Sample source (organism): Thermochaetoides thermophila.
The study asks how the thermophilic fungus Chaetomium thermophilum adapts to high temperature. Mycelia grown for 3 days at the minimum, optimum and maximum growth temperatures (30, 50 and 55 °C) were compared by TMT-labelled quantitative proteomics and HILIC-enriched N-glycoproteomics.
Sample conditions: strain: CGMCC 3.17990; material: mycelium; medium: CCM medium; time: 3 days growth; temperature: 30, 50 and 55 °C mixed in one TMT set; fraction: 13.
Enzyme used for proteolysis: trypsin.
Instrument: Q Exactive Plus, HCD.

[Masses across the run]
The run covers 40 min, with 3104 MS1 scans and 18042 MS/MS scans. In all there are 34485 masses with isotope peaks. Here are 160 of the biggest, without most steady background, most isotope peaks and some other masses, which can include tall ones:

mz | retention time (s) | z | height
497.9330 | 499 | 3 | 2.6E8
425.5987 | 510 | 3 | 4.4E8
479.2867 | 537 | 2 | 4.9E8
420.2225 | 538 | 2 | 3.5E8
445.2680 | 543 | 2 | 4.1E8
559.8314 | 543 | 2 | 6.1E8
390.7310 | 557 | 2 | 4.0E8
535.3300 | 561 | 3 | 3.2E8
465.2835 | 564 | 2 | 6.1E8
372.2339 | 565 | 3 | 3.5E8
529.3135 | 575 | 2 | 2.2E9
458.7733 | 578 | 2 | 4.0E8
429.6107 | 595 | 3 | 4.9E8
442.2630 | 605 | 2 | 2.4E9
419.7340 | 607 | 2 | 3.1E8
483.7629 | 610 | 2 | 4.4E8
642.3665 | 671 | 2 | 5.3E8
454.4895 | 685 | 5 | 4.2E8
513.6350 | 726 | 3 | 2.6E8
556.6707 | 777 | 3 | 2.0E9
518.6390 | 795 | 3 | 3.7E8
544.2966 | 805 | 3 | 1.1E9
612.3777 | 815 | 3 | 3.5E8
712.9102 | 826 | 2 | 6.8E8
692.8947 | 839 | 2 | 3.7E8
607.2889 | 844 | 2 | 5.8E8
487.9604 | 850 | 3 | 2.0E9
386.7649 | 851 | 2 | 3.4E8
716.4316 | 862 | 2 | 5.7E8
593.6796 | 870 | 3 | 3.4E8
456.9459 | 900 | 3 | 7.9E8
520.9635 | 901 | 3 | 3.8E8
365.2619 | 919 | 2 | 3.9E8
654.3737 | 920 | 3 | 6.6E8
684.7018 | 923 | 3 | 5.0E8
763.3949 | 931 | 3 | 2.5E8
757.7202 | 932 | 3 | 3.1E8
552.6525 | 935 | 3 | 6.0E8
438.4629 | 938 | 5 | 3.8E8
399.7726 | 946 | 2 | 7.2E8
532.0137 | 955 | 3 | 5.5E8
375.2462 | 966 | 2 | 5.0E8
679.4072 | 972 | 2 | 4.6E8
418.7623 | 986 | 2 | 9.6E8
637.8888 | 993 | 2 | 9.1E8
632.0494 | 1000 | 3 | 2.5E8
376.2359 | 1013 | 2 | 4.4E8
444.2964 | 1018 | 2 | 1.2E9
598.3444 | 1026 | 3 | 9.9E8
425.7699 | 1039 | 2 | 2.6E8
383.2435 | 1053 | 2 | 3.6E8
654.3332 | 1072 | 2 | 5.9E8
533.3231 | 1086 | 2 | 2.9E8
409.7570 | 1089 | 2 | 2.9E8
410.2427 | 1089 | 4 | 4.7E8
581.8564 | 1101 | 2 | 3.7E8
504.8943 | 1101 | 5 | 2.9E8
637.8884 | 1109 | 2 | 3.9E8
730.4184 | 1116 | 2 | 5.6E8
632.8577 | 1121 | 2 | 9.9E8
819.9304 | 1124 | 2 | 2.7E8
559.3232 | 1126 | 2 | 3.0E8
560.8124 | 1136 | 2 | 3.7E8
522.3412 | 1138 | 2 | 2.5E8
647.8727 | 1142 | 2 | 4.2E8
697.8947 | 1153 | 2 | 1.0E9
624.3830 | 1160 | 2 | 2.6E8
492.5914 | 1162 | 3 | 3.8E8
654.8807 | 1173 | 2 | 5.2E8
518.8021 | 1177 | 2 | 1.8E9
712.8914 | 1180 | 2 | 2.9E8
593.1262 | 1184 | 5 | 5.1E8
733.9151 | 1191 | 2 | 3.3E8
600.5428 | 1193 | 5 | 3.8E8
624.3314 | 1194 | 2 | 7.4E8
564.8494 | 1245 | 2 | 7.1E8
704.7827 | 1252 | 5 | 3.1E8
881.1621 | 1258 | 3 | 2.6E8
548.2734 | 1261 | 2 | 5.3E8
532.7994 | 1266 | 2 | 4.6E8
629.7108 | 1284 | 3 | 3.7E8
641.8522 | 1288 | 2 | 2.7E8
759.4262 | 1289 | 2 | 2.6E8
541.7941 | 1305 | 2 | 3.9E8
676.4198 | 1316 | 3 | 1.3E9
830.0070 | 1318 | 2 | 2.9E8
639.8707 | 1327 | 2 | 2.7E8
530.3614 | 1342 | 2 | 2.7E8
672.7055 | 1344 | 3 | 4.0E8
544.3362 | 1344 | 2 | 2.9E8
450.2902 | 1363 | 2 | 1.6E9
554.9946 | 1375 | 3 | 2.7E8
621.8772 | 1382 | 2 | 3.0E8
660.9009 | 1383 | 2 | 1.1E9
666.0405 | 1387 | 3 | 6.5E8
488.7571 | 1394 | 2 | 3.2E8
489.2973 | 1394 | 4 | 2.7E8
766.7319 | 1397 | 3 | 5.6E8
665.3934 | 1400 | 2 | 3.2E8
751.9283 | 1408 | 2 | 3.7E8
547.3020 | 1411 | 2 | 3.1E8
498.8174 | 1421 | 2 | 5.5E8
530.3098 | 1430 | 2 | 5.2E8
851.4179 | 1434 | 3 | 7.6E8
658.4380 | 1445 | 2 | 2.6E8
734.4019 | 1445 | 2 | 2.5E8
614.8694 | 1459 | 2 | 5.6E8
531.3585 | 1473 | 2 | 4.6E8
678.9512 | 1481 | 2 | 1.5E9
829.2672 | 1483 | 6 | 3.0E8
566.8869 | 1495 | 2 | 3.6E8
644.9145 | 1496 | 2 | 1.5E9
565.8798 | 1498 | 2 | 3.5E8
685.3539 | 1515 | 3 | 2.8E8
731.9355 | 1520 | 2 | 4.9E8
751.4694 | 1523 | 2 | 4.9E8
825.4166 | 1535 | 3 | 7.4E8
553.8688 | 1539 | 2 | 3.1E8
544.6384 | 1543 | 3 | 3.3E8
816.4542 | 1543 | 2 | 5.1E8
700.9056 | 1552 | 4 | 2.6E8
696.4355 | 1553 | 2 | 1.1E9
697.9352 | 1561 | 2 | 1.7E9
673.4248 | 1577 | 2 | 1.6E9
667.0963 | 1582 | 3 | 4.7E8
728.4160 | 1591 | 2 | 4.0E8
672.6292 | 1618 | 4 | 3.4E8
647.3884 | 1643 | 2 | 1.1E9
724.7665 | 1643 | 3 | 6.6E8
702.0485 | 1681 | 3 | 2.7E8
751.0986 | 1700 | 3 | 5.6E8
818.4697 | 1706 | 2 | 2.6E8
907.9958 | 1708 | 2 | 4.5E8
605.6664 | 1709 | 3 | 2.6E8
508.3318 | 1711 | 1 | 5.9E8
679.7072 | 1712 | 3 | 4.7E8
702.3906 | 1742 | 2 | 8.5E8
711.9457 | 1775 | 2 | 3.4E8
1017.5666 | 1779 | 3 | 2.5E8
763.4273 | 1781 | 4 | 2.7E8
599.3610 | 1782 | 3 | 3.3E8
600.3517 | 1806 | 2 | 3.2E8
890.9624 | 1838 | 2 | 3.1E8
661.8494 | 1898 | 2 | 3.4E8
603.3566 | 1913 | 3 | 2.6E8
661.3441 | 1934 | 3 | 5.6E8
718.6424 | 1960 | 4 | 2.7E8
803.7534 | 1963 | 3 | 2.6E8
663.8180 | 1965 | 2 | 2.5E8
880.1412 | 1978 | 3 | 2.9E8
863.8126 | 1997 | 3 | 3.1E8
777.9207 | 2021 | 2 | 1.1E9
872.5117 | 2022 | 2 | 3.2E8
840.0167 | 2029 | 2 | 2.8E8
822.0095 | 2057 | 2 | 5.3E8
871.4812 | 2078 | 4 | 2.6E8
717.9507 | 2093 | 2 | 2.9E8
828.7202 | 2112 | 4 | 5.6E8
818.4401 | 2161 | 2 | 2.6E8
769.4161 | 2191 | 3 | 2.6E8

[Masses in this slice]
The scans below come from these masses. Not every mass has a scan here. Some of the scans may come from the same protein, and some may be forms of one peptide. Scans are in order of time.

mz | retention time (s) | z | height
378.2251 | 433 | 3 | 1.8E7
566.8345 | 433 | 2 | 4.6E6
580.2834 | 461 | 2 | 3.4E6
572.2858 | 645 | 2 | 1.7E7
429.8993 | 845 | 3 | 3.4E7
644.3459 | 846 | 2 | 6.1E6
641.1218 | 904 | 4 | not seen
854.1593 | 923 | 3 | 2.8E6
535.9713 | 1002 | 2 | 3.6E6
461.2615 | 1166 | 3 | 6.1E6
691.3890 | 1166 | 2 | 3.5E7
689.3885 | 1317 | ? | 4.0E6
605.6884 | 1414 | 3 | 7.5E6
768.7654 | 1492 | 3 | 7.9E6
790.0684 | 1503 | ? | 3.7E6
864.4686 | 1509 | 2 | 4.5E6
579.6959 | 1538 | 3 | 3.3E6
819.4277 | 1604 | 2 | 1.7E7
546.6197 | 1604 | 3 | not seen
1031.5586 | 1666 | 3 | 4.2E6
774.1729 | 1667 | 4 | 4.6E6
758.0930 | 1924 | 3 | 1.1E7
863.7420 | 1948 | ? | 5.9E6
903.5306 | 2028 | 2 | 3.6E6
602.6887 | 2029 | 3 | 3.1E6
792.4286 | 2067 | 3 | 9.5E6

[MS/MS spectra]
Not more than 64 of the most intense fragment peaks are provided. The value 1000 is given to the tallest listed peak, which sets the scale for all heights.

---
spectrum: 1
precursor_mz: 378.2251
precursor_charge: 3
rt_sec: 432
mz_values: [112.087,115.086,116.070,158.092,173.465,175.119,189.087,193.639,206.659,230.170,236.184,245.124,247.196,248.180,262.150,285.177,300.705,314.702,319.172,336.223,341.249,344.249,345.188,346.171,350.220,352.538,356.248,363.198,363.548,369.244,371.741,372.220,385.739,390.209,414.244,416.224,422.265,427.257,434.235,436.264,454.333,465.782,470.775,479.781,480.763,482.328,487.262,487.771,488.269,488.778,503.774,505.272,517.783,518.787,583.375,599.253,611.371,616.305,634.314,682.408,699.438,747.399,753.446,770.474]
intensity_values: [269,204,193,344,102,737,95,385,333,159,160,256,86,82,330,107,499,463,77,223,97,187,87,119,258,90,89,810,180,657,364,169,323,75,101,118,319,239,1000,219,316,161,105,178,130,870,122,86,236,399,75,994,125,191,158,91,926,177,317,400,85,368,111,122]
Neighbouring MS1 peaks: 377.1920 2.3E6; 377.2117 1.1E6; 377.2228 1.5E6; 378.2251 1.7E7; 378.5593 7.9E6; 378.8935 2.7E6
What each peak is: y1 +R (175.119), y2 +S (262.150), y3 +T (363.198), y4 +A (434.235), y5 +A (505.272), y6 +E (634.314), y7 +L (747.399), b1++ +[TMT6plex]-R (193.639), b3++ +LE (314.702), b4 +A (699.438), b4++ (350.220), b5 +A (770.474), b5++ (385.739), b6++ +T (436.264), b7++ +S (479.781), y1-NH3 (158.092), y2-NH3 (245.124), y3-H2O (345.188), y3-NH3 (346.171), y4-H2O (416.224), y5-H2O (487.262), y6-H2O (616.305), b2-NH3 (482.328), b3-NH3 (611.371), b4-NH3 (682.408), b5-NH3 (753.446), b6-H2O++ (427.257), b7-H2O++ (470.775), prec-H2O+++ (372.220), int. TS (189.087), imm(R-NH3) (112.087), cleaved tag (230.170)
Peptide call: [TMT6plex]-RLEAATSR (high)
From: Adenylyl cyclase-associated protein (CTHT_0034130, G0S645, Chaetomium thermophilum)

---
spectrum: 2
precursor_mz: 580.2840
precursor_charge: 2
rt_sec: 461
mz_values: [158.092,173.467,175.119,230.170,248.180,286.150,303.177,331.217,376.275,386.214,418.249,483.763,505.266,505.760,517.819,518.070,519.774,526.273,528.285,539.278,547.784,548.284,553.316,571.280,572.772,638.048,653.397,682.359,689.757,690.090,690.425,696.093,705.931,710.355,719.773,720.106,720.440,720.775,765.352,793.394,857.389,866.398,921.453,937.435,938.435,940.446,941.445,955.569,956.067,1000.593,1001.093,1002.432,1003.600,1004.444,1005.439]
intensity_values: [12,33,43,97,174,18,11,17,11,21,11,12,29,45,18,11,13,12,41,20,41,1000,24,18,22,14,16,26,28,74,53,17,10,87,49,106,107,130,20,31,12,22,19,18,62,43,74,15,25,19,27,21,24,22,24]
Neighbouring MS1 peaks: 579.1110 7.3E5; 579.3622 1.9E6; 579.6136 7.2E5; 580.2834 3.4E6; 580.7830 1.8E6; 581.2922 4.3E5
What each peak is: y1 +R (175.119), y2 +Q (303.177), b1 +[TMT6plex]-T (331.217), b2 +S (418.249), b4 +YE (710.355), b5 +M[Oxidation] (857.389), y1-NH3 (158.092), y2-NH3 (286.150), y3-CH4SO (386.214), y6-CH4SO (765.352), b5-CH4SO (793.394), b6-CH4SO (921.453), a3 (553.316), a4 (682.359), prec-CH4SO++ (548.284), prec-H2O++ (571.280), cleaved tag (230.170)
Peptide call: [TMT6plex]-TSYEM[Oxidation]QR (fairly high)
From: Phosphoribosylformylglycinamidine synthase (CTHT_0031290, G0S4K1, Chaetomium thermophilum)

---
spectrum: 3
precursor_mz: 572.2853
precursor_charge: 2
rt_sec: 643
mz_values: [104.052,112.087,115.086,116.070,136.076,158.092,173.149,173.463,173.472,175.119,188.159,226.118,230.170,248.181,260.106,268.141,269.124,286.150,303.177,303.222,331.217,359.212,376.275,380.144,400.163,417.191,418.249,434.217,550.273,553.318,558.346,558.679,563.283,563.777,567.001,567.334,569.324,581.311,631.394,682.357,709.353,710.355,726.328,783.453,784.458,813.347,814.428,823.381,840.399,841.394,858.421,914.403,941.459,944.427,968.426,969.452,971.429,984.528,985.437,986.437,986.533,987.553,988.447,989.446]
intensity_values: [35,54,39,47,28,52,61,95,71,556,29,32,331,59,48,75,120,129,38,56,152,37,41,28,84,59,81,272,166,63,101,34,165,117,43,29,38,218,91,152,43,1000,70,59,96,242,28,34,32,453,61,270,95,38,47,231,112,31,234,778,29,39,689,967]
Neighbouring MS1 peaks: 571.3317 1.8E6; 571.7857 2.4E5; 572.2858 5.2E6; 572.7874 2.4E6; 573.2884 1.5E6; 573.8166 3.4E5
Against scan 2, this peptide measures about 16.00 Da lighter. Recurring here: scan 2's b1, b2, b4, y1 and y2. Shifted by that mass: scan 2's b5 to 841.394.
What each peak is: y1 +R (175.119), y2 +Q (303.177), y3 +M (434.217), y5 +YE (726.328), y6 +S (813.347), b1 +[TMT6plex]-T (331.217), b2 +S (418.249), b3 +Y (581.311), b4 +E (710.355), b5 +M (841.394), b6 +Q (969.452), y1-NH3 (158.092), y2-NH3 (286.150), y3-NH3 (417.191), b5-H2O (823.381), a1 (303.222), a3 (553.318), a4 (682.357), a6 (941.459), prec-H2O++ (563.283), prec-NH3++ (563.777), int. MQ (260.106), int. SYE (380.144), imm(M) (104.052), imm(R-NH3) (112.087), imm(Y) (136.076), cleaved tag (230.170)
Peptide call: [TMT6plex]-TSYEMQR (high)
From: Phosphoribosylformylglycinamidine synthase (CTHT_0031290, G0S4K1, Chaetomium thermophilum)

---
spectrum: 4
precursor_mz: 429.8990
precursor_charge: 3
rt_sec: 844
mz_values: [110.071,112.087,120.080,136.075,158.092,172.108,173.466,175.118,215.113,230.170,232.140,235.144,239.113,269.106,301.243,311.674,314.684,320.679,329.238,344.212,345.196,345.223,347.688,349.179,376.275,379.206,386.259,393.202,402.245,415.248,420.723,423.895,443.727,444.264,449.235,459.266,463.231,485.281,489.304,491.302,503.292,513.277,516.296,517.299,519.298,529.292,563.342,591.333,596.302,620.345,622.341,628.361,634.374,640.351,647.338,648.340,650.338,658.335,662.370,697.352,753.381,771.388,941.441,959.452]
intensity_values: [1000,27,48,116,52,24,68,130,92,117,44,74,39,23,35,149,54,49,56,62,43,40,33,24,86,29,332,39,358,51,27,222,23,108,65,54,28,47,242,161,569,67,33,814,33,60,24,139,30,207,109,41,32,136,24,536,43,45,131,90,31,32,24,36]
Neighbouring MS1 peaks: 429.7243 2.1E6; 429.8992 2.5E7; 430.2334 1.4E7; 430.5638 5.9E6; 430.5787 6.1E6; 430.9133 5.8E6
What each peak is: y1 +R (175.118), y2 +G (232.140), y3 +I (345.223), y4 +G (402.245), y5 +T (503.292), y6 +H (640.351), y6++ (320.679), y7 +M (771.388), y9 +GM (959.452), b1 +[TMT6plex]-V (329.238), b2 +G (386.259), b3 +M (517.299), b4 +M (648.340), b5++ +H (393.202), b6++ +T (443.727), y1-NH3 (158.092), y2-NH3 (215.113), y5-H2O (485.281), y6-H2O (622.341), y6-H2O++ (311.674), y7-H2O (753.381), y9-H2O (941.441), b7-H2O++ (463.231), a1 (301.243), a3 (489.304), a4 (620.345), prec-H2O+++ (423.895), int. HT (239.113), int. MH (269.106), imm(H) (110.071), imm(R-NH3) (112.087), cleaved tag (230.170)
Peptide call: [TMT6plex]-VGMMHTGIGR (high)
From: Globin-sensor domain-containing protein (CTHT_0003760, G0RZQ1, Chaetomium thermophilum)

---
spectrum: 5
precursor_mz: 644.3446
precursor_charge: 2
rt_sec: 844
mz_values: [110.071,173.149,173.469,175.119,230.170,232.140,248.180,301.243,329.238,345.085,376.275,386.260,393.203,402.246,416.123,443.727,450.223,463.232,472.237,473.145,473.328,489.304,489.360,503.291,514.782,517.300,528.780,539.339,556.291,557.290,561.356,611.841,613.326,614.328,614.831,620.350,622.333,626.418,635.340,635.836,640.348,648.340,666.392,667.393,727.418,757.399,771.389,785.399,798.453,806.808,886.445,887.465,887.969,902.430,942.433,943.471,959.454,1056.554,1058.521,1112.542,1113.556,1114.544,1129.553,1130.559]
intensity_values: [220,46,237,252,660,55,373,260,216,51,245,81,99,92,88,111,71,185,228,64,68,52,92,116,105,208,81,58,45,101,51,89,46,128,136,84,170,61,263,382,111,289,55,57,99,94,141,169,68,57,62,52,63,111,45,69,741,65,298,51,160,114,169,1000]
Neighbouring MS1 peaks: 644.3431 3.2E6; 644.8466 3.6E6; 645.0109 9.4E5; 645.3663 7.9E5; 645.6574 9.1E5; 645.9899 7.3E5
Same neutral mass as scan 4, at another charge and at about the same time. The peaks in common include scan 4's b6++, y1, y2, y4, y5, y6, y7 and y9.
What each peak is: y1 +R (175.119), y2 +G (232.140), y4 +GI (402.246), y5 +T (503.291), y6 +H (640.348), y7 +M (771.389), y8 +M (902.430), y9 +G (959.454), b1 +[TMT6plex]-V (329.238), b2 +G (386.260), b3 +M (517.300), b4 +M (648.340), b5 +H (785.399), b5++ (393.203), b6 +T (886.445), b6++ (443.727), b7 +G (943.471), b7++ (472.237), b8 +I (1056.554), b8++ (528.780), b9++ +G (557.290), y9-NH3 (942.433), b7-H2O++ (463.232), a1 (301.243), a3 (489.304), a5 (757.399), prec-H2O++ (635.340), prec-NH3++ (635.836), imm(H) (110.071), cleaved tag (230.170)
Peptide call: [TMT6plex]-VGMMHTGIGR (high)
From: Globin-sensor domain-containing protein (CTHT_0003760, G0RZQ1, Chaetomium thermophilum)

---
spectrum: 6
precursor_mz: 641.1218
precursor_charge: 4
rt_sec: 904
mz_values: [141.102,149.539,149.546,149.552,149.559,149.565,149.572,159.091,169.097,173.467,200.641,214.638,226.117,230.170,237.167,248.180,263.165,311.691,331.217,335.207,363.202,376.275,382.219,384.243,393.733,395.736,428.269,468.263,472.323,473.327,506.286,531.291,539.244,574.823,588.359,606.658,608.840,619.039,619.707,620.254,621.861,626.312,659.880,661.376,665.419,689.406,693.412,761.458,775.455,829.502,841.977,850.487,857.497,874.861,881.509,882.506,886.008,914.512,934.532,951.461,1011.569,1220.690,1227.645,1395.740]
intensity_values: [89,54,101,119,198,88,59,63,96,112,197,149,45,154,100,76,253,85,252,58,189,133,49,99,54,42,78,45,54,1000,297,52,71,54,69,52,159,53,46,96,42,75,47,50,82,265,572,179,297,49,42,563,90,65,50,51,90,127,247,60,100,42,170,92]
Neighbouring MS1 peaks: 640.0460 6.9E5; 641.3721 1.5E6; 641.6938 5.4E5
What each peak is: y1 +K[TMT6plex] (376.275), y2 +P (473.327), y2++ (237.167), y3 +D (588.359), y4 +T (689.406), y6 +PQ (914.512), y7 +P (1011.569), y7++ (506.286), y10++ +PPL (659.880), y13++ +PQR (850.487), y14++ +A (886.008), y15++ +P (934.532), b1 +[TMT6plex]-T (331.217), b2 +P (428.269), b5 +PPA (693.412), b10++ (621.861), b13++ +PPL (775.455), y13-NH3++ (841.977), b11-H2O++ (661.376), a5 (665.419), int. PA-CO (141.102), int. PA (169.097), int. PQ (226.117), int. PPPA (363.202), int. PQR (382.219), int. PPPAPA (531.291), int. PPQTD (539.244), cleaved tag (230.170)
Peptide call: [TMT6plex]-TPPPAPAPQRPPLPPQTDPK[TMT6plex] isolated at M+1 (high)
From: Eukaryotic translation initiation factor 2 subunit gamma (CTHT_0054370, G0SBQ1, Chaetomium thermophilum)

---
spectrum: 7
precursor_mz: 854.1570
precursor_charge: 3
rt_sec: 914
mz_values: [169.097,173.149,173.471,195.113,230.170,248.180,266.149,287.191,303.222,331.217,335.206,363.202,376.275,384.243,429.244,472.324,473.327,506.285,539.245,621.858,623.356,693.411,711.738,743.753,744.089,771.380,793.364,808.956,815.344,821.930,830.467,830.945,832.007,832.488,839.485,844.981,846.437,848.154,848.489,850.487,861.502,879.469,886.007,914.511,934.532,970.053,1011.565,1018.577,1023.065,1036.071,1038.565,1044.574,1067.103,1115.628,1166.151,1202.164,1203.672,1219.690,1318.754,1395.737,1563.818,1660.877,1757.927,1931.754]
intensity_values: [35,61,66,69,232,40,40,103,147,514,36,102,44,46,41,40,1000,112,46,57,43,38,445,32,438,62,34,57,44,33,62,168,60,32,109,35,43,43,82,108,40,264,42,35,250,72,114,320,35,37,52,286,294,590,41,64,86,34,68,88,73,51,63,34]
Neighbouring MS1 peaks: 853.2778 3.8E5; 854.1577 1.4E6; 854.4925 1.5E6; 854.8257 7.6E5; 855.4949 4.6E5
What each peak is: y1 +K[TMT6plex] (376.275), y2 +P (473.327), y6 (914.511), y7 +P (1011.565), y7++ (506.285), y10 +PPL (1318.754), y13++ +PQR (850.487), y14++ +A (886.007), y15++ +P (934.532), y16++ +A (970.053), y17++ +P (1018.577), y18++ +P (1067.103), y18+++ (711.738), y19++ +P (1115.628), y19+++ (744.089), b1 +[TMT6plex]-T (331.217), b5 (693.411), b7 +PA (861.502), b10++ +PQR (621.858), b18++ (1044.574), a1 (303.222), prec-H2O+++ (848.154), prec-NH3+++ (848.489), int. PA (169.097), int. PP (195.113), int. PPA (266.149), int. PPPA (363.202), int. PPQTD (539.245), cleaved tag (230.170)
Peptide call: [TMT6plex]-TPPPAPAPQRPPLPPQTDPK[TMT6plex] (high)
From: Eukaryotic translation initiation factor 2 subunit gamma (CTHT_0054370, G0SBQ1, Chaetomium thermophilum)

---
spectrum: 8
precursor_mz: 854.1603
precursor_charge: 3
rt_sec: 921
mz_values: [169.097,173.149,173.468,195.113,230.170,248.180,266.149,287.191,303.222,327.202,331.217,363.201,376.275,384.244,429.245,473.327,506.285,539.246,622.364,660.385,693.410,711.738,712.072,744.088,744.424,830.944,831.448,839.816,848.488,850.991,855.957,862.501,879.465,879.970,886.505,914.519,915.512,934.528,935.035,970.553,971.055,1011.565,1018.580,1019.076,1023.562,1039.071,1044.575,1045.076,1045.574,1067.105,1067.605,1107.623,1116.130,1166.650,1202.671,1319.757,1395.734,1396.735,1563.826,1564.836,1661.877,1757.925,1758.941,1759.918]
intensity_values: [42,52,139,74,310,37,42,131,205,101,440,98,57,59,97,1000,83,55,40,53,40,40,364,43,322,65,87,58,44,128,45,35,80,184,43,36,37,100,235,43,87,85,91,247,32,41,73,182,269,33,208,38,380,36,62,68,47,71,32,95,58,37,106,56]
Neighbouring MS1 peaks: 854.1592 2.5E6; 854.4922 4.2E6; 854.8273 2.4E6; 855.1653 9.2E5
The same precursor as scan 7 and at about the same time. Shared peaks include scan 7's y6, y7, y7++, y15++, y17++, y18++, y18+++ and y19+++.
What each peak is: y1 +K[TMT6plex] (376.275), y2 +P (473.327), y6 (914.519), y7 +P (1011.565), y7++ (506.285), y15++ (934.528), y17++ +PA (1018.580), y18++ +P (1067.105), y18+++ (711.738), y19+++ +P (744.088), b1 +[TMT6plex]-T (331.217), b4 +PPP (622.364), b5 +A (693.410), b18++ (1044.575), y8-NH3 (1107.623), a1 (303.222), prec-NH3+++ (848.488), int. PPA (266.149), int. PPPA (363.201), int. PPQTD (539.246), cleaved tag (230.170)
Peptide call: [TMT6plex]-TPPPAPAPQRPPLPPQTDPK[TMT6plex] (fairly high)
From: Eukaryotic translation initiation factor 2 subunit gamma (CTHT_0054370, G0SBQ1, Chaetomium thermophilum)

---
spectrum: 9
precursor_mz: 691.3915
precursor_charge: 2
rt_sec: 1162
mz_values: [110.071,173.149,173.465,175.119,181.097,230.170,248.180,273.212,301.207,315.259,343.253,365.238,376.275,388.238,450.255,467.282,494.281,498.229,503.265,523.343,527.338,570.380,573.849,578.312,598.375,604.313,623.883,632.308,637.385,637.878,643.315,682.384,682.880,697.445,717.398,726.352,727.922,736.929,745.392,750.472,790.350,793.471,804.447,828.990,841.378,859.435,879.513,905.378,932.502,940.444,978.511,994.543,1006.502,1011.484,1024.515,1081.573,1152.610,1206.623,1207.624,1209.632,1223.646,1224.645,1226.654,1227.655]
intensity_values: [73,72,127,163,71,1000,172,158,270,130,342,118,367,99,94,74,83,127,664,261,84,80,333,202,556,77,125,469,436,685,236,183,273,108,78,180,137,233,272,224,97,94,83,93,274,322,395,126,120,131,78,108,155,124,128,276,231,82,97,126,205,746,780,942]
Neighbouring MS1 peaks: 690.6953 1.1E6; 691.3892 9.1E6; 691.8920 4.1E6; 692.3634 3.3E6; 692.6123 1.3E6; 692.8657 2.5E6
What each peak is: y1 +K[TMT6plex] (376.275), y2 +F (523.343), y3 +N (637.385), y4 +I (750.472), y5 +E (879.513), y6 +D (994.543), y7 +S (1081.573), b1 +[TMT6plex]-A (301.207), b2 +S (388.238), b3 +D (503.265), b4 +E (632.308), b5 +I (745.392), b6 +N (859.435), b7 +F (1006.502), a1 (273.212), a4 (604.313), a5 (717.398), a7 (978.511), prec-H2O++ (682.384), prec-NH3++ (682.880), cleaved tag (230.170)
Peptide call: [TMT6plex]-ASDEINFK[TMT6plex] (high)
From: Phosphoribosylformylglycinamidine synthase (CTHT_0031290, G0S4K1, Chaetomium thermophilum)

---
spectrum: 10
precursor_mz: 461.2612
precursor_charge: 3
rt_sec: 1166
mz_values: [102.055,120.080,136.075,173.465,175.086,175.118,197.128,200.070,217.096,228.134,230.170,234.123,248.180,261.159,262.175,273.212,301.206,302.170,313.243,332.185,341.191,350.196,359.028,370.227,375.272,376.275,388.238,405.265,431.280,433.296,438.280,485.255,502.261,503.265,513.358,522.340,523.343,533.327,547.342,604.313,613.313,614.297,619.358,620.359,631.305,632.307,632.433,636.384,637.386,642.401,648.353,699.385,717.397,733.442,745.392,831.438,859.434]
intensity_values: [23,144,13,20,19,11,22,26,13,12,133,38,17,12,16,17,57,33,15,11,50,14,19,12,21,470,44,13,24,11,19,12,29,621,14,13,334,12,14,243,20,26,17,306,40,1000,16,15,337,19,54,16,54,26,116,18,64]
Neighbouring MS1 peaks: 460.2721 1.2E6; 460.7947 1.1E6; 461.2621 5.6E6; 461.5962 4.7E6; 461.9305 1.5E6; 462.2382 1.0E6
Same neutral mass as scan 9, in a different charge state and at about the same time. Shared peaks include that scan's b2, b3, b4, b5, b6, y1, y2 and y3.
What each peak is: y1 +K[TMT6plex] (376.275), y2 +F (523.343), y2++ (262.175), y3 +N (637.386), y6+++ +DEI (332.185), b1 +[TMT6plex]-A (301.206), b2 +S (388.238), b3 +D (503.265), b4 +E (632.307), b5 +I (745.392), b6 +N (859.434), y3-NH3 (620.359), y4-NH3 (733.442), b2-H2O (370.227), b3-H2O (485.255), b4-H2O (614.297), a1 (273.212), a4 (604.313), a5 (717.397), a6 (831.438), int. IN (228.134), imm(E) (102.055), imm(F) (120.080), cleaved tag (230.170)
Peptide call: [TMT6plex]-ASDEINFK[TMT6plex] (high)
From: Phosphoribosylformylglycinamidine synthase (CTHT_0031290, G0S4K1, Chaetomium thermophilum)

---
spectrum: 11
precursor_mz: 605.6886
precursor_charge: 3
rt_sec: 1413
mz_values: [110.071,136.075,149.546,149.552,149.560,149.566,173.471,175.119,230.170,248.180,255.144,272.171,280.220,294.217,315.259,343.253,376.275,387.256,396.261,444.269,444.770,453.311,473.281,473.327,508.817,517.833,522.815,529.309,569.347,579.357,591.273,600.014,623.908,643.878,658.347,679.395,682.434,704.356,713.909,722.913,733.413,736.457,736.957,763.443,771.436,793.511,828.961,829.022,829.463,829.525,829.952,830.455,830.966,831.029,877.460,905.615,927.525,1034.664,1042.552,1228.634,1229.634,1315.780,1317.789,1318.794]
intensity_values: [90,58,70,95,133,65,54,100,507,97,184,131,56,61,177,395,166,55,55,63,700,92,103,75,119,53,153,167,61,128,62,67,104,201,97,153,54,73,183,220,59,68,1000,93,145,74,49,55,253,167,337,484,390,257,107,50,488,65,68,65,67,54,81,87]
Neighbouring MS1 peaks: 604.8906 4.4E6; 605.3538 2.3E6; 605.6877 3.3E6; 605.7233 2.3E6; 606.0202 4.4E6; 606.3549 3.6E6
What each peak is: y1 +R (175.119), y2 +P (272.171), y5 +ASV (529.309), y6 +E (658.347), y7 +L (771.436), y9 +GV (927.525), y10 +N[Deamidated] (1042.552), y11 +W (1228.634), b1++ +[TMT6plex]-K[TMT6plex] (294.217), b2++ +W (387.256), b3++ +N[Deamidated] (444.770), b4++ +G (473.281), b5++ +V (522.815), b6++ +L (579.357), b7++ +E (643.878), b8++ +A (679.395), b9++ +S (722.913), y2-NH3 (255.144), b9-H2O++ (713.909), b10-H2O++ (763.443), prec-NH3+++ (600.014), cleaved tag (230.170), y11 M+1 (1229.634)
Peptide call: [TMT6plex]-K[TMT6plex]WN[Deamidated]GVLEASVPR (high)
From: G domain-containing protein (CTHT_0071850, G0SFR6, Chaetomium thermophilum)

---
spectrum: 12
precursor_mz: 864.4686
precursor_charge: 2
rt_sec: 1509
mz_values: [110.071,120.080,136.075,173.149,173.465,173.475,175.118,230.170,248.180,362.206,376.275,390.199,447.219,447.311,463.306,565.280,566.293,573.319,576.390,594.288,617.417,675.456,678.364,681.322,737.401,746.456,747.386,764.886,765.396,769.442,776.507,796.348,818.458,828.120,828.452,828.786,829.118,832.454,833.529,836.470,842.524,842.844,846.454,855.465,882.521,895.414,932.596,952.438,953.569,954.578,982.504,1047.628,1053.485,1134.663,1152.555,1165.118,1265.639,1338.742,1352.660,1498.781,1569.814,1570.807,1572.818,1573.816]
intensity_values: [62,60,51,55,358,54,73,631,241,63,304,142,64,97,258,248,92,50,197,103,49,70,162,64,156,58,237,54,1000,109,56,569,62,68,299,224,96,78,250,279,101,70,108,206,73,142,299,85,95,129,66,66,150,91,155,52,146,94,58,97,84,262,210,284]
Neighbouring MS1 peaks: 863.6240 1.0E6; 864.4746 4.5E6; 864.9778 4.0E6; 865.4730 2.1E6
What each peak is: y1 +K[TMT6plex] (376.275), y2 +S (463.306), y3 +L (576.390), y4 +V (675.456), y5 +T (776.507), y6 +G (833.529), y7 +V (932.596), y8 +D (1047.628), y9 +S (1134.663), y11 +GF (1338.742), b1 +[TMT6plex]-C[Carbamidomethyl] (390.199), b2 +G (447.219), b3 +F (594.288), b4 +S (681.322), b5 +D (796.348), b6 +V (895.414), b7 +G (952.438), b8 +T (1053.485), b9 +V (1152.555), b10 +L (1265.639), b11 +S (1352.660), a1 (362.206), a3 (566.293), prec-H2O++ (855.465), imm(F) (120.080), cleaved tag (230.170)
Peptide call: [TMT6plex]-C[Carbamidomethyl]GFSDVGTVLSK[TMT6plex] (high)
From: Phosphoribosylformylglycinamidine synthase (CTHT_0031290, G0S4K1, Chaetomium thermophilum)

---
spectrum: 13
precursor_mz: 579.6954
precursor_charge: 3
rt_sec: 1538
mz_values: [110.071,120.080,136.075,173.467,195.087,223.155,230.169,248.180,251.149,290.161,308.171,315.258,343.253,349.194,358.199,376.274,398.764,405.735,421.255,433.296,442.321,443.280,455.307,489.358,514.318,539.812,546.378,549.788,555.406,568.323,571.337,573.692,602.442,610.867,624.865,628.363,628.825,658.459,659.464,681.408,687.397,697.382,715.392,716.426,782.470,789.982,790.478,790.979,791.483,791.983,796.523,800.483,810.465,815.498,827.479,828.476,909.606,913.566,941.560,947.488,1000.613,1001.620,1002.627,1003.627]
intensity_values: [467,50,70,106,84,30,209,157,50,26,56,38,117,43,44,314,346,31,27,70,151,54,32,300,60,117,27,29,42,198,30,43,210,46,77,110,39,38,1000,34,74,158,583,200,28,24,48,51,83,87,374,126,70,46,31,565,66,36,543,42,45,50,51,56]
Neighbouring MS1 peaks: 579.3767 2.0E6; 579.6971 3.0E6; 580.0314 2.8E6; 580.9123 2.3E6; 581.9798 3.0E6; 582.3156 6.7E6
What each peak is: y1 +K[TMT6plex] (376.274), y2 +L (489.358), y3 +L (602.442), y4 +G (659.464), y5 +H (796.523), y5++ (398.764), y6 +L (909.606), y6++ (455.307), b3 +[TMT6plex]-GGV (443.280), b4 +A (514.318), b5 +G (571.337), b6 +G (628.363), b7 +S (715.392), b8 +I (828.476), b9 +L (941.560), b10++ +H (539.812), b11++ +G (568.323), b12++ +L (624.865), b13++ +L (681.408), b7-H2O (697.382), b8-H2O (810.465), a7 (687.397), a8 (800.483), a9 (913.566), prec-H2O+++ (573.692), int. HG (195.087), int. LH-CO (223.155), int. LH (251.149), int. LHG (308.171), int. ILHG (421.255), imm(H) (110.071), cleaved tag (230.169)
Peptide call: [TMT6plex]-GGVAGGSILHGLLK[TMT6plex] (high)
From: Eukaryotic translation initiation factor 2 subunit gamma (CTHT_0054370, G0SBQ1, Chaetomium thermophilum)

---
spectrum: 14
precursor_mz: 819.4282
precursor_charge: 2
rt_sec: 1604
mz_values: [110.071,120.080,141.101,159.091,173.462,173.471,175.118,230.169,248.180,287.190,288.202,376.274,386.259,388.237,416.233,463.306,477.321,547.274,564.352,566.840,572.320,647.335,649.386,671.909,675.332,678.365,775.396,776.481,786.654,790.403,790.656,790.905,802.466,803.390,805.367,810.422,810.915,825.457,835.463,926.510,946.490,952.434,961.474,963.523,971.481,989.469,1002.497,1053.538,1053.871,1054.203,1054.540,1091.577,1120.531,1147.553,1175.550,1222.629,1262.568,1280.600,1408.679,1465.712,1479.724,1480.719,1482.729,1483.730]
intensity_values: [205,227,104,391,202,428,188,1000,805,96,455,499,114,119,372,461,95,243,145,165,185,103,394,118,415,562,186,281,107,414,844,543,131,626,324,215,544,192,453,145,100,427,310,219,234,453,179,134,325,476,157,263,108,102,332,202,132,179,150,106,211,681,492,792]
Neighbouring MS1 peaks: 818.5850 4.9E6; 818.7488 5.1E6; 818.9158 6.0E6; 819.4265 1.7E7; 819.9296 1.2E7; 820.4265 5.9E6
What each peak is: y1 +K[TMT6plex] (376.274), y2 +S (463.306), y3 +W (649.386), y4 +W (835.463), y5 +Q (963.523), y6 +Q (1091.577), y7 +M (1222.629), b1 +[TMT6plex]-G (287.190), b2 +E (416.233), b3 +M (547.274), b4 +Q (675.332), b5 +Q (803.390), b6 +W (989.469), b7 +W (1175.550), b8 +S (1262.568), y5-NH3 (946.490), a2 (388.237), a4 (647.335), a5 (775.396), a6 (961.474), a7 (1147.553), prec-H2O++ (810.422), prec-NH3++ (810.915), imm(W) (159.091), cleaved tag (230.169)
Peptide call: [TMT6plex]-GEMQQWWSK[TMT6plex] (high)
From: Phosphoribosylformylglycinamidine synthase (CTHT_0031290, G0S4K1, Chaetomium thermophilum)

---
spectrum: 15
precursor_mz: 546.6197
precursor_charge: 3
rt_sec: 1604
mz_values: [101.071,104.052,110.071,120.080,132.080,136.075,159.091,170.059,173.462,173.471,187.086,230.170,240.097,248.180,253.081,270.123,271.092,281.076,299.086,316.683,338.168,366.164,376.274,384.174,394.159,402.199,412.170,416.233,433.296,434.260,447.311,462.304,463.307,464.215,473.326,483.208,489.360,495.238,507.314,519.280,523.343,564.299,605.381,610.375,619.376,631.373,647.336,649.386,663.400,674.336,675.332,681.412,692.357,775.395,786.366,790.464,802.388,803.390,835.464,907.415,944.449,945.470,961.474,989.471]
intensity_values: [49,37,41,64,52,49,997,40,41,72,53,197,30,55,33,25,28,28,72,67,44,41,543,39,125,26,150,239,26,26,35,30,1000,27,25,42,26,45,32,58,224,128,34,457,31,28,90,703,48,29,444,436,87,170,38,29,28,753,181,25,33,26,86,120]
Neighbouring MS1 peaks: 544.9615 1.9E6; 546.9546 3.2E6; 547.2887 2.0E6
The same neutral mass as scan 14, in a different charge state and at about the same time. The peaks in common include that scan's b2, b4, b5, b6, y1, y2, y3 and y4.
What each peak is: y1 +K[TMT6plex] (376.274), y2 +S (463.307), y3 +W (649.386), y4 +W (835.464), b2 +[TMT6plex]-GE (416.233), b4 +MQ (675.332), b5 +Q (803.390), b6 +W (989.471), y3-H2O (631.373), y3-NH3++ (316.683), b5-NH3 (786.366), a3 (519.280), a4 (647.336), a5 (775.395), a6 (961.474), imm(Q) (101.071), imm(M) (104.052), imm(W) (159.091), cleaved tag (230.170)
Peptide call: [TMT6plex]-GEMQQWWSK[TMT6plex] (high)
From: Phosphoribosylformylglycinamidine synthase (CTHT_0031290, G0S4K1, Chaetomium thermophilum)

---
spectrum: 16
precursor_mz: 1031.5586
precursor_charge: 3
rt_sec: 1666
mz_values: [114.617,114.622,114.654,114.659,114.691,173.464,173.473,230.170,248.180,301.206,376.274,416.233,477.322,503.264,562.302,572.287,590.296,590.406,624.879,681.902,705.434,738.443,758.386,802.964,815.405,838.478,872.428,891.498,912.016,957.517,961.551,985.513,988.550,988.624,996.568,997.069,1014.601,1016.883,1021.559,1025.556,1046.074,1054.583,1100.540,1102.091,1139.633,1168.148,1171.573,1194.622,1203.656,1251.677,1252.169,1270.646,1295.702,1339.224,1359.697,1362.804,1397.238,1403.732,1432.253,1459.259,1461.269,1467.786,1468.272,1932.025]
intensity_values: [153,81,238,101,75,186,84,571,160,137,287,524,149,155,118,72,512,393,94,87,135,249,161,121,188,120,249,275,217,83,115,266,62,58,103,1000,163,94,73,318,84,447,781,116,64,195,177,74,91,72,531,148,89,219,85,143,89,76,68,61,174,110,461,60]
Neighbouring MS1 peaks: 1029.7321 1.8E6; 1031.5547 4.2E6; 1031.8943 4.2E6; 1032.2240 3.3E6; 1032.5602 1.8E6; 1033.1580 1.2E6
What each peak is: y1 +K[TMT6plex] (376.274), y2 +T (477.322), y3 +I (590.406), y4 +D (705.434), y6 +GE (891.498), y7++ +K[TMT6plex] (624.879), y8 +N (1362.804), y8++ (681.902), y9++ +I (738.443), y10++ +E (802.964), y11++ +A (838.478), y12++ +F (912.016), y13++ +V (961.551), y14++ +A (997.069), y15++ +N[Deamidated] (1054.583), y17++ +GL (1139.633), y18++ +G (1168.148), y19++ +A (1203.656), y21++ +SP (1295.702), y22++ +S (1339.224), b1 +[TMT6plex]-A (301.206), b2 +D (416.233), b3 +S (503.264), b4 +S (590.296), b6 +PA (758.386), b7 +G (815.405), b8 +G (872.428), b9 +L (985.513), b10 +N[Deamidated] (1100.540), b11 +A (1171.573), b12 +V (1270.646), b20++ (1194.622), y14-NH3++ (988.550), y15-NH3++ (1046.074), b4-H2O (572.287), a4 (562.302), a9 (957.517), prec-H2O+++ (1025.556), cleaved tag (230.170)
Peptide call: [TMT6plex]-ADSSPAGGLN[Deamidated]AVFAEINK[TMT6plex]GEDITK[TMT6plex] (high)
From: Adenylyl cyclase-associated protein (CTHT_0034130, G0S645, Chaetomium thermophilum)

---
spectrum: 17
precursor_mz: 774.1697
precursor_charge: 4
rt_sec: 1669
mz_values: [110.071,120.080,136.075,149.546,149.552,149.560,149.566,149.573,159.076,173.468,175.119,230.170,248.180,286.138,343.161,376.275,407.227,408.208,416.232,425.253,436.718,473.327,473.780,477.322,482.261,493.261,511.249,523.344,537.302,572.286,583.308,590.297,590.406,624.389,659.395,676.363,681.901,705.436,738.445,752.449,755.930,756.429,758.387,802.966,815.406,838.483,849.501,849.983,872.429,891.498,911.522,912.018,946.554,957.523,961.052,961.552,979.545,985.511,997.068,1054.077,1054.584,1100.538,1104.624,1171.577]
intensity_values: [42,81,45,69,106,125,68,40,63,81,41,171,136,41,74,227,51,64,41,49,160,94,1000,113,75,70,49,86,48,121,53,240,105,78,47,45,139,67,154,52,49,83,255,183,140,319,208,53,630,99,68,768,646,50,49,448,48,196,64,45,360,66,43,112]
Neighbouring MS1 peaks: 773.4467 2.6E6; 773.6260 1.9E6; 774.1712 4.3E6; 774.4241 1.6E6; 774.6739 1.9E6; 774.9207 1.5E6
What each peak is: y1 +K[TMT6plex] (376.275), y2 +T (477.322), y3 +I (590.406), y4 +D (705.436), y6 +GE (891.498), y8++ +NK[TMT6plex] (681.901), y9++ +I (738.445), y10++ +E (802.966), y11++ +A (838.483), y12++ +F (912.018), y13++ +V (961.552), y14++ +A (997.068), y15++ +N[Deamidated] (1054.584), b2 +[TMT6plex]-AD (416.232), b4 +SS (590.297), b6 +PA (758.387), b7 +G (815.406), b8 +G (872.429), b9 +L (985.511), b10 +N[Deamidated] (1100.538), b11 +A (1171.577), b4-H2O (572.286), a9 (957.523), int. GLN[Deamidated] (286.138), int. SSPA (343.161), int. PAGGLN[Deamidated] (511.249), imm(F) (120.080), cleaved tag (230.170)
Peptide call: [TMT6plex]-ADSSPAGGLN[Deamidated]AVFAEINK[TMT6plex]GEDITK[TMT6plex] isolated at M+1 (fairly high)
From: Adenylyl cyclase-associated protein (CTHT_0034130, G0S645, Chaetomium thermophilum)

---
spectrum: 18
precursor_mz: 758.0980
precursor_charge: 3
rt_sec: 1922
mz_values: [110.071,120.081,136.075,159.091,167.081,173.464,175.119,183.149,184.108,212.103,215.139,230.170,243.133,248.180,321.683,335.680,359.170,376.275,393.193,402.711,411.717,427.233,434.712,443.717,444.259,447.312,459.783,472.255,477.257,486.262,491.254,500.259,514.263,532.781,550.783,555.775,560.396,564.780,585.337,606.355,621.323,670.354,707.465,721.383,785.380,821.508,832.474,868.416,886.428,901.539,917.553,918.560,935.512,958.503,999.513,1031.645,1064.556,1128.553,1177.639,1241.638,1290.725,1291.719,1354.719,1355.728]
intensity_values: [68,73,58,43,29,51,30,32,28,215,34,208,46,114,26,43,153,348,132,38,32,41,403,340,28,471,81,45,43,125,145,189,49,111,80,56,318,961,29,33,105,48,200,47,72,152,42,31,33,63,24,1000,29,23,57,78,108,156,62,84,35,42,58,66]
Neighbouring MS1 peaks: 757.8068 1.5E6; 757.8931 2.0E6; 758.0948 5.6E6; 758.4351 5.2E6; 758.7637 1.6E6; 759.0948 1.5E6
What each peak is: y1 +K[TMT6plex] (376.275), y2 +A (447.312), y3 +L (560.396), y4 +F (707.465), y5 +N (821.508), y6 +P (918.560), y6++ (459.783), y7 +L (1031.645), b2 +[TMT6plex]-M[Oxidation]H (514.263), b4 +GV (670.354), b4++ (335.680), b5 +D (785.380), b5++ (393.193), b6 +T (886.428), b6++ (443.717), b7 +L (999.513), b7++ (500.259), b8 +E (1128.553), b8++ (564.780), b9 +I (1241.638), b9++ (621.323), b10 +L (1354.719), y6-NH3 (901.539), b4-CH4SO (606.355), b5-CH4SO (721.383), b6-H2O (868.416), b6-H2O++ (434.712), b7-CH4SO (935.512), b7-H2O++ (491.254), b8-CH4SO (1064.556), b8-H2O++ (555.775), b9-CH4SO (1177.639), b10-CH4SO (1290.725), int. PN-CO (184.108), int. PN (212.103), int. TL (215.139), int. LE (243.133), int. PNF (359.170), int. LPNF (472.255), imm(H) (110.071), imm(F) (120.081), cleaved tag (230.170), b10-CH4SO M+1 (1291.719), b10 M+1 (1355.728)
Peptide call: [TMT6plex]-M[Oxidation]HGVDTLEILPNFLAK[TMT6plex] (high)
From: G domain-containing protein (CTHT_0071850, G0SFR6, Chaetomium thermophilum)

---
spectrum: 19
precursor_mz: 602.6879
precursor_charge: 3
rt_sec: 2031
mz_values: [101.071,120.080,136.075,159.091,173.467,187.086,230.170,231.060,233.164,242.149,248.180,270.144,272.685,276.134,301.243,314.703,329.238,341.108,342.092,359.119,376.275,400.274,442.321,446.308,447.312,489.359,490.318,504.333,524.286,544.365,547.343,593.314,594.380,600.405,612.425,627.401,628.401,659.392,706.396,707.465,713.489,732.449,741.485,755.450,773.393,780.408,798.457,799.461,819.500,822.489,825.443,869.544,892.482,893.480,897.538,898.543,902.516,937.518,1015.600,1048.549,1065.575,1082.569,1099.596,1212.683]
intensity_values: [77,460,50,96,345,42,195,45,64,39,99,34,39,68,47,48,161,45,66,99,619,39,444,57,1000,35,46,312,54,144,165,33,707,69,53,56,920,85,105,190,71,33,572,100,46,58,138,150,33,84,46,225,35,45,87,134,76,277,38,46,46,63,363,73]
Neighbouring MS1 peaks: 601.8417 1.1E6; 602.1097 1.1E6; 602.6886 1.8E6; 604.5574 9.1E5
What each peak is: y1 +K[TMT6plex] (376.275), y2 +A (447.312), y3 +F (594.380), y4 +L (707.465), y5 +D (822.489), y6 +N[Deamidated] (937.518), y7 +Q (1065.575), b1 +[TMT6plex]-V (329.238), b2 +I (442.321), b3 +W (628.401), b4 +I (741.485), b5 +Q (869.544), b7 +N[Deamidated]D (1099.596), b8 +L (1212.683), y7-NH3 (1048.549), y7-H2O++ (524.286), b7-NH3 (1082.569), a1 (301.243), a3 (600.405), a4 (713.489), int. N[Deamidated]D (231.060), int. IQ (242.149), int. QN[Deamidated]D (359.119), imm(Q) (101.071), imm(F) (120.080), imm(W) (159.091), cleaved tag (230.170)
Peptide call: [TMT6plex]-VIWIQN[Deamidated]DLFAK[TMT6plex] (high)
From: Globin-sensor domain-containing protein (CTHT_0003760, G0RZQ1, Chaetomium thermophilum)

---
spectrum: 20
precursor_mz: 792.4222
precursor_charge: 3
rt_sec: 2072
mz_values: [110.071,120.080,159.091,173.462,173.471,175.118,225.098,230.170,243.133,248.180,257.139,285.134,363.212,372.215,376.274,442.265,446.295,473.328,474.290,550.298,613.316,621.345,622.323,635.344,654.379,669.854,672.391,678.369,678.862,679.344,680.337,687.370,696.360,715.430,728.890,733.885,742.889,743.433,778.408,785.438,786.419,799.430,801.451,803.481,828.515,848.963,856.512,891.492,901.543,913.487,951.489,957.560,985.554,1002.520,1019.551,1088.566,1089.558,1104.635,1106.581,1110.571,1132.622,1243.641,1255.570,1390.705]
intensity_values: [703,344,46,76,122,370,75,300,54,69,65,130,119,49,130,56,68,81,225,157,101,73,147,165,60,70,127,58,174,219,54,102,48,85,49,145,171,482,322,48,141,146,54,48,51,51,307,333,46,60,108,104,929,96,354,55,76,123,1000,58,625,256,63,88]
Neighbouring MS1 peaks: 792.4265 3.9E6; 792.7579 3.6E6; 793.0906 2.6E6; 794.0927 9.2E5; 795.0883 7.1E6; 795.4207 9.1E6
What each peak is: y1 +R (175.118), y4 +FLD (550.298), y5 +E (679.344), y6 +V (778.408), y7 +L (891.492), y8 +Q (1019.551), y9 +S (1106.581), y10 +H (1243.641), y10++ (622.323), y11 +F (1390.705), y16++ (951.489), b2 +[TMT6plex]-PF (474.290), b4 +PT (672.391), b5 +A (743.433), b6 +L (856.512), b7 +E (985.554), b8 +F (1132.622), b9++ +H (635.344), b10++ +S (678.862), b11++ +Q (742.889), b12++ +L (799.430), b13++ +V (848.963), b14++ +E (913.487), y8-NH3 (1002.520), y9-H2O (1088.566), y9-NH3 (1089.558), y10-H2O++ (613.316), b4-H2O (654.379), b10-H2O++ (669.854), b11-H2O++ (733.885), a2 (446.295), a5 (715.430), a6 (828.515), a7 (957.560), a8 (1104.635), prec-H2O+++ (786.419), int. HS (225.098), int. LE (243.133), int. FH-CO (257.139), int. FH (285.134), imm(H) (110.071), imm(F) (120.080), cleaved tag (230.170)
Peptide call: [TMT6plex]-PFPTALEFHSQLVEFLDR (high)
From: UBX domain-containing protein (CTHT_0055830, G0SC40, Chaetomium thermophilum)

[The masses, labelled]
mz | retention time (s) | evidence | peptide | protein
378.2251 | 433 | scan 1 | [TMT6plex]-RLEAATSR | Adenylyl cyclase-associated protein (G0S645)
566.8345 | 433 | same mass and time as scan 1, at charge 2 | [TMT6plex]-RLEAATSR | Adenylyl cyclase-associated protein (G0S645)
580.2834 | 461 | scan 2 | [TMT6plex]-TSYEM[Oxidation]QR | Phosphoribosylformylglycinamidine synthase (G0S4K1)
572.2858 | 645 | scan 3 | [TMT6plex]-TSYEMQR | Phosphoribosylformylglycinamidine synthase (G0S4K1)
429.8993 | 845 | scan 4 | [TMT6plex]-VGMMHTGIGR | Globin-sensor domain-containing protein (G0RZQ1)
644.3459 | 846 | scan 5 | [TMT6plex]-VGMMHTGIGR | Globin-sensor domain-containing protein (G0RZQ1)
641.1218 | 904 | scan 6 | [TMT6plex]-TPPPAPAPQRPPLPPQTDPK[TMT6plex] isolated at M+1 | Eukaryotic translation initiation factor 2 subunit gamma (G0SBQ1)
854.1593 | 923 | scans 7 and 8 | [TMT6plex]-TPPPAPAPQRPPLPPQTDPK[TMT6plex] | Eukaryotic translation initiation factor 2 subunit gamma (G0SBQ1)
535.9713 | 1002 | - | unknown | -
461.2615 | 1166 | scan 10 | [TMT6plex]-ASDEINFK[TMT6plex] | Phosphoribosylformylglycinamidine synthase (G0S4K1)
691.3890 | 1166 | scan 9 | [TMT6plex]-ASDEINFK[TMT6plex] | Phosphoribosylformylglycinamidine synthase (G0S4K1)
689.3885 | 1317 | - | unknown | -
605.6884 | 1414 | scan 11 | [TMT6plex]-K[TMT6plex]WN[Deamidated]GVLEASVPR | G domain-containing protein (G0SFR6)
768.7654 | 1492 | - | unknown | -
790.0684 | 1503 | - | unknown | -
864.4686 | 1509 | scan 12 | [TMT6plex]-C[Carbamidomethyl]GFSDVGTVLSK[TMT6plex] | Phosphoribosylformylglycinamidine synthase (G0S4K1)
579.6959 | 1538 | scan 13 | [TMT6plex]-GGVAGGSILHGLLK[TMT6plex] | Eukaryotic translation initiation factor 2 subunit gamma (G0SBQ1)
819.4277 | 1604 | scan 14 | [TMT6plex]-GEMQQWWSK[TMT6plex] | Phosphoribosylformylglycinamidine synthase (G0S4K1)
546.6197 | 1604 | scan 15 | [TMT6plex]-GEMQQWWSK[TMT6plex] | Phosphoribosylformylglycinamidine synthase (G0S4K1)
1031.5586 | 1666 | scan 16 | [TMT6plex]-ADSSPAGGLN[Deamidated]AVFAEINK[TMT6plex]GEDITK[TMT6plex] | Adenylyl cyclase-associated protein (G0S645)
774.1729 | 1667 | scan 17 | [TMT6plex]-ADSSPAGGLN[Deamidated]AVFAEINK[TMT6plex]GEDITK[TMT6plex] isolated at M+1 | Adenylyl cyclase-associated protein (G0S645)
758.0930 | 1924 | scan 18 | [TMT6plex]-M[Oxidation]HGVDTLEILPNFLAK[TMT6plex] | G domain-containing protein (G0SFR6)
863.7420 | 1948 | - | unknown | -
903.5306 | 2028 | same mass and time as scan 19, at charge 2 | [TMT6plex]-VIWIQN[Deamidated]DLFAK[TMT6plex] | Globin-sensor domain-containing protein (G0RZQ1)
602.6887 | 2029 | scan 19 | [TMT6plex]-VIWIQN[Deamidated]DLFAK[TMT6plex] | Globin-sensor domain-containing protein (G0RZQ1)
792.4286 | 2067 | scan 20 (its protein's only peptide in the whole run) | [TMT6plex]-PFPTALEFHSQLVEFLDR | UBX domain-containing protein (G0SC40) (rests on one peptide)

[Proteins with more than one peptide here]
- Scans 1, 16 and 17: 2 peptides of Adenylyl cyclase-associated protein (CTHT_0034130, G0S645, Chaetomium thermophilum). These scans cover residues 16-23 and 303-326 of its 540 residues.
- Scans 2, 3, 9, 10, 12, 14 and 15: 4 peptides of Phosphoribosylformylglycinamidine synthase (CTHT_0031290, G0S4K1, Chaetomium thermophilum). These scans cover residues 580-591, 979-986 and 1029-1044 of its 1355 residues.
- Scans 4, 5 and 19: 2 peptides of Globin-sensor domain-containing protein (CTHT_0003760, G0RZQ1, Chaetomium thermophilum). These scans cover residues 126-135 and 182-192 of its 292 residues.
- Scans 6, 7, 8 and 13: 2 peptides of Eukaryotic translation initiation factor 2 subunit gamma (CTHT_0054370, G0SBQ1, Chaetomium thermophilum). These scans cover residues 47-66 and 321-334 of its 513 residues.
- Scans 11 and 18: 2 peptides of G domain-containing protein (CTHT_0071850, G0SFR6, Chaetomium thermophilum). These scans cover residues 201-212 and 280-295 of its 521 residues.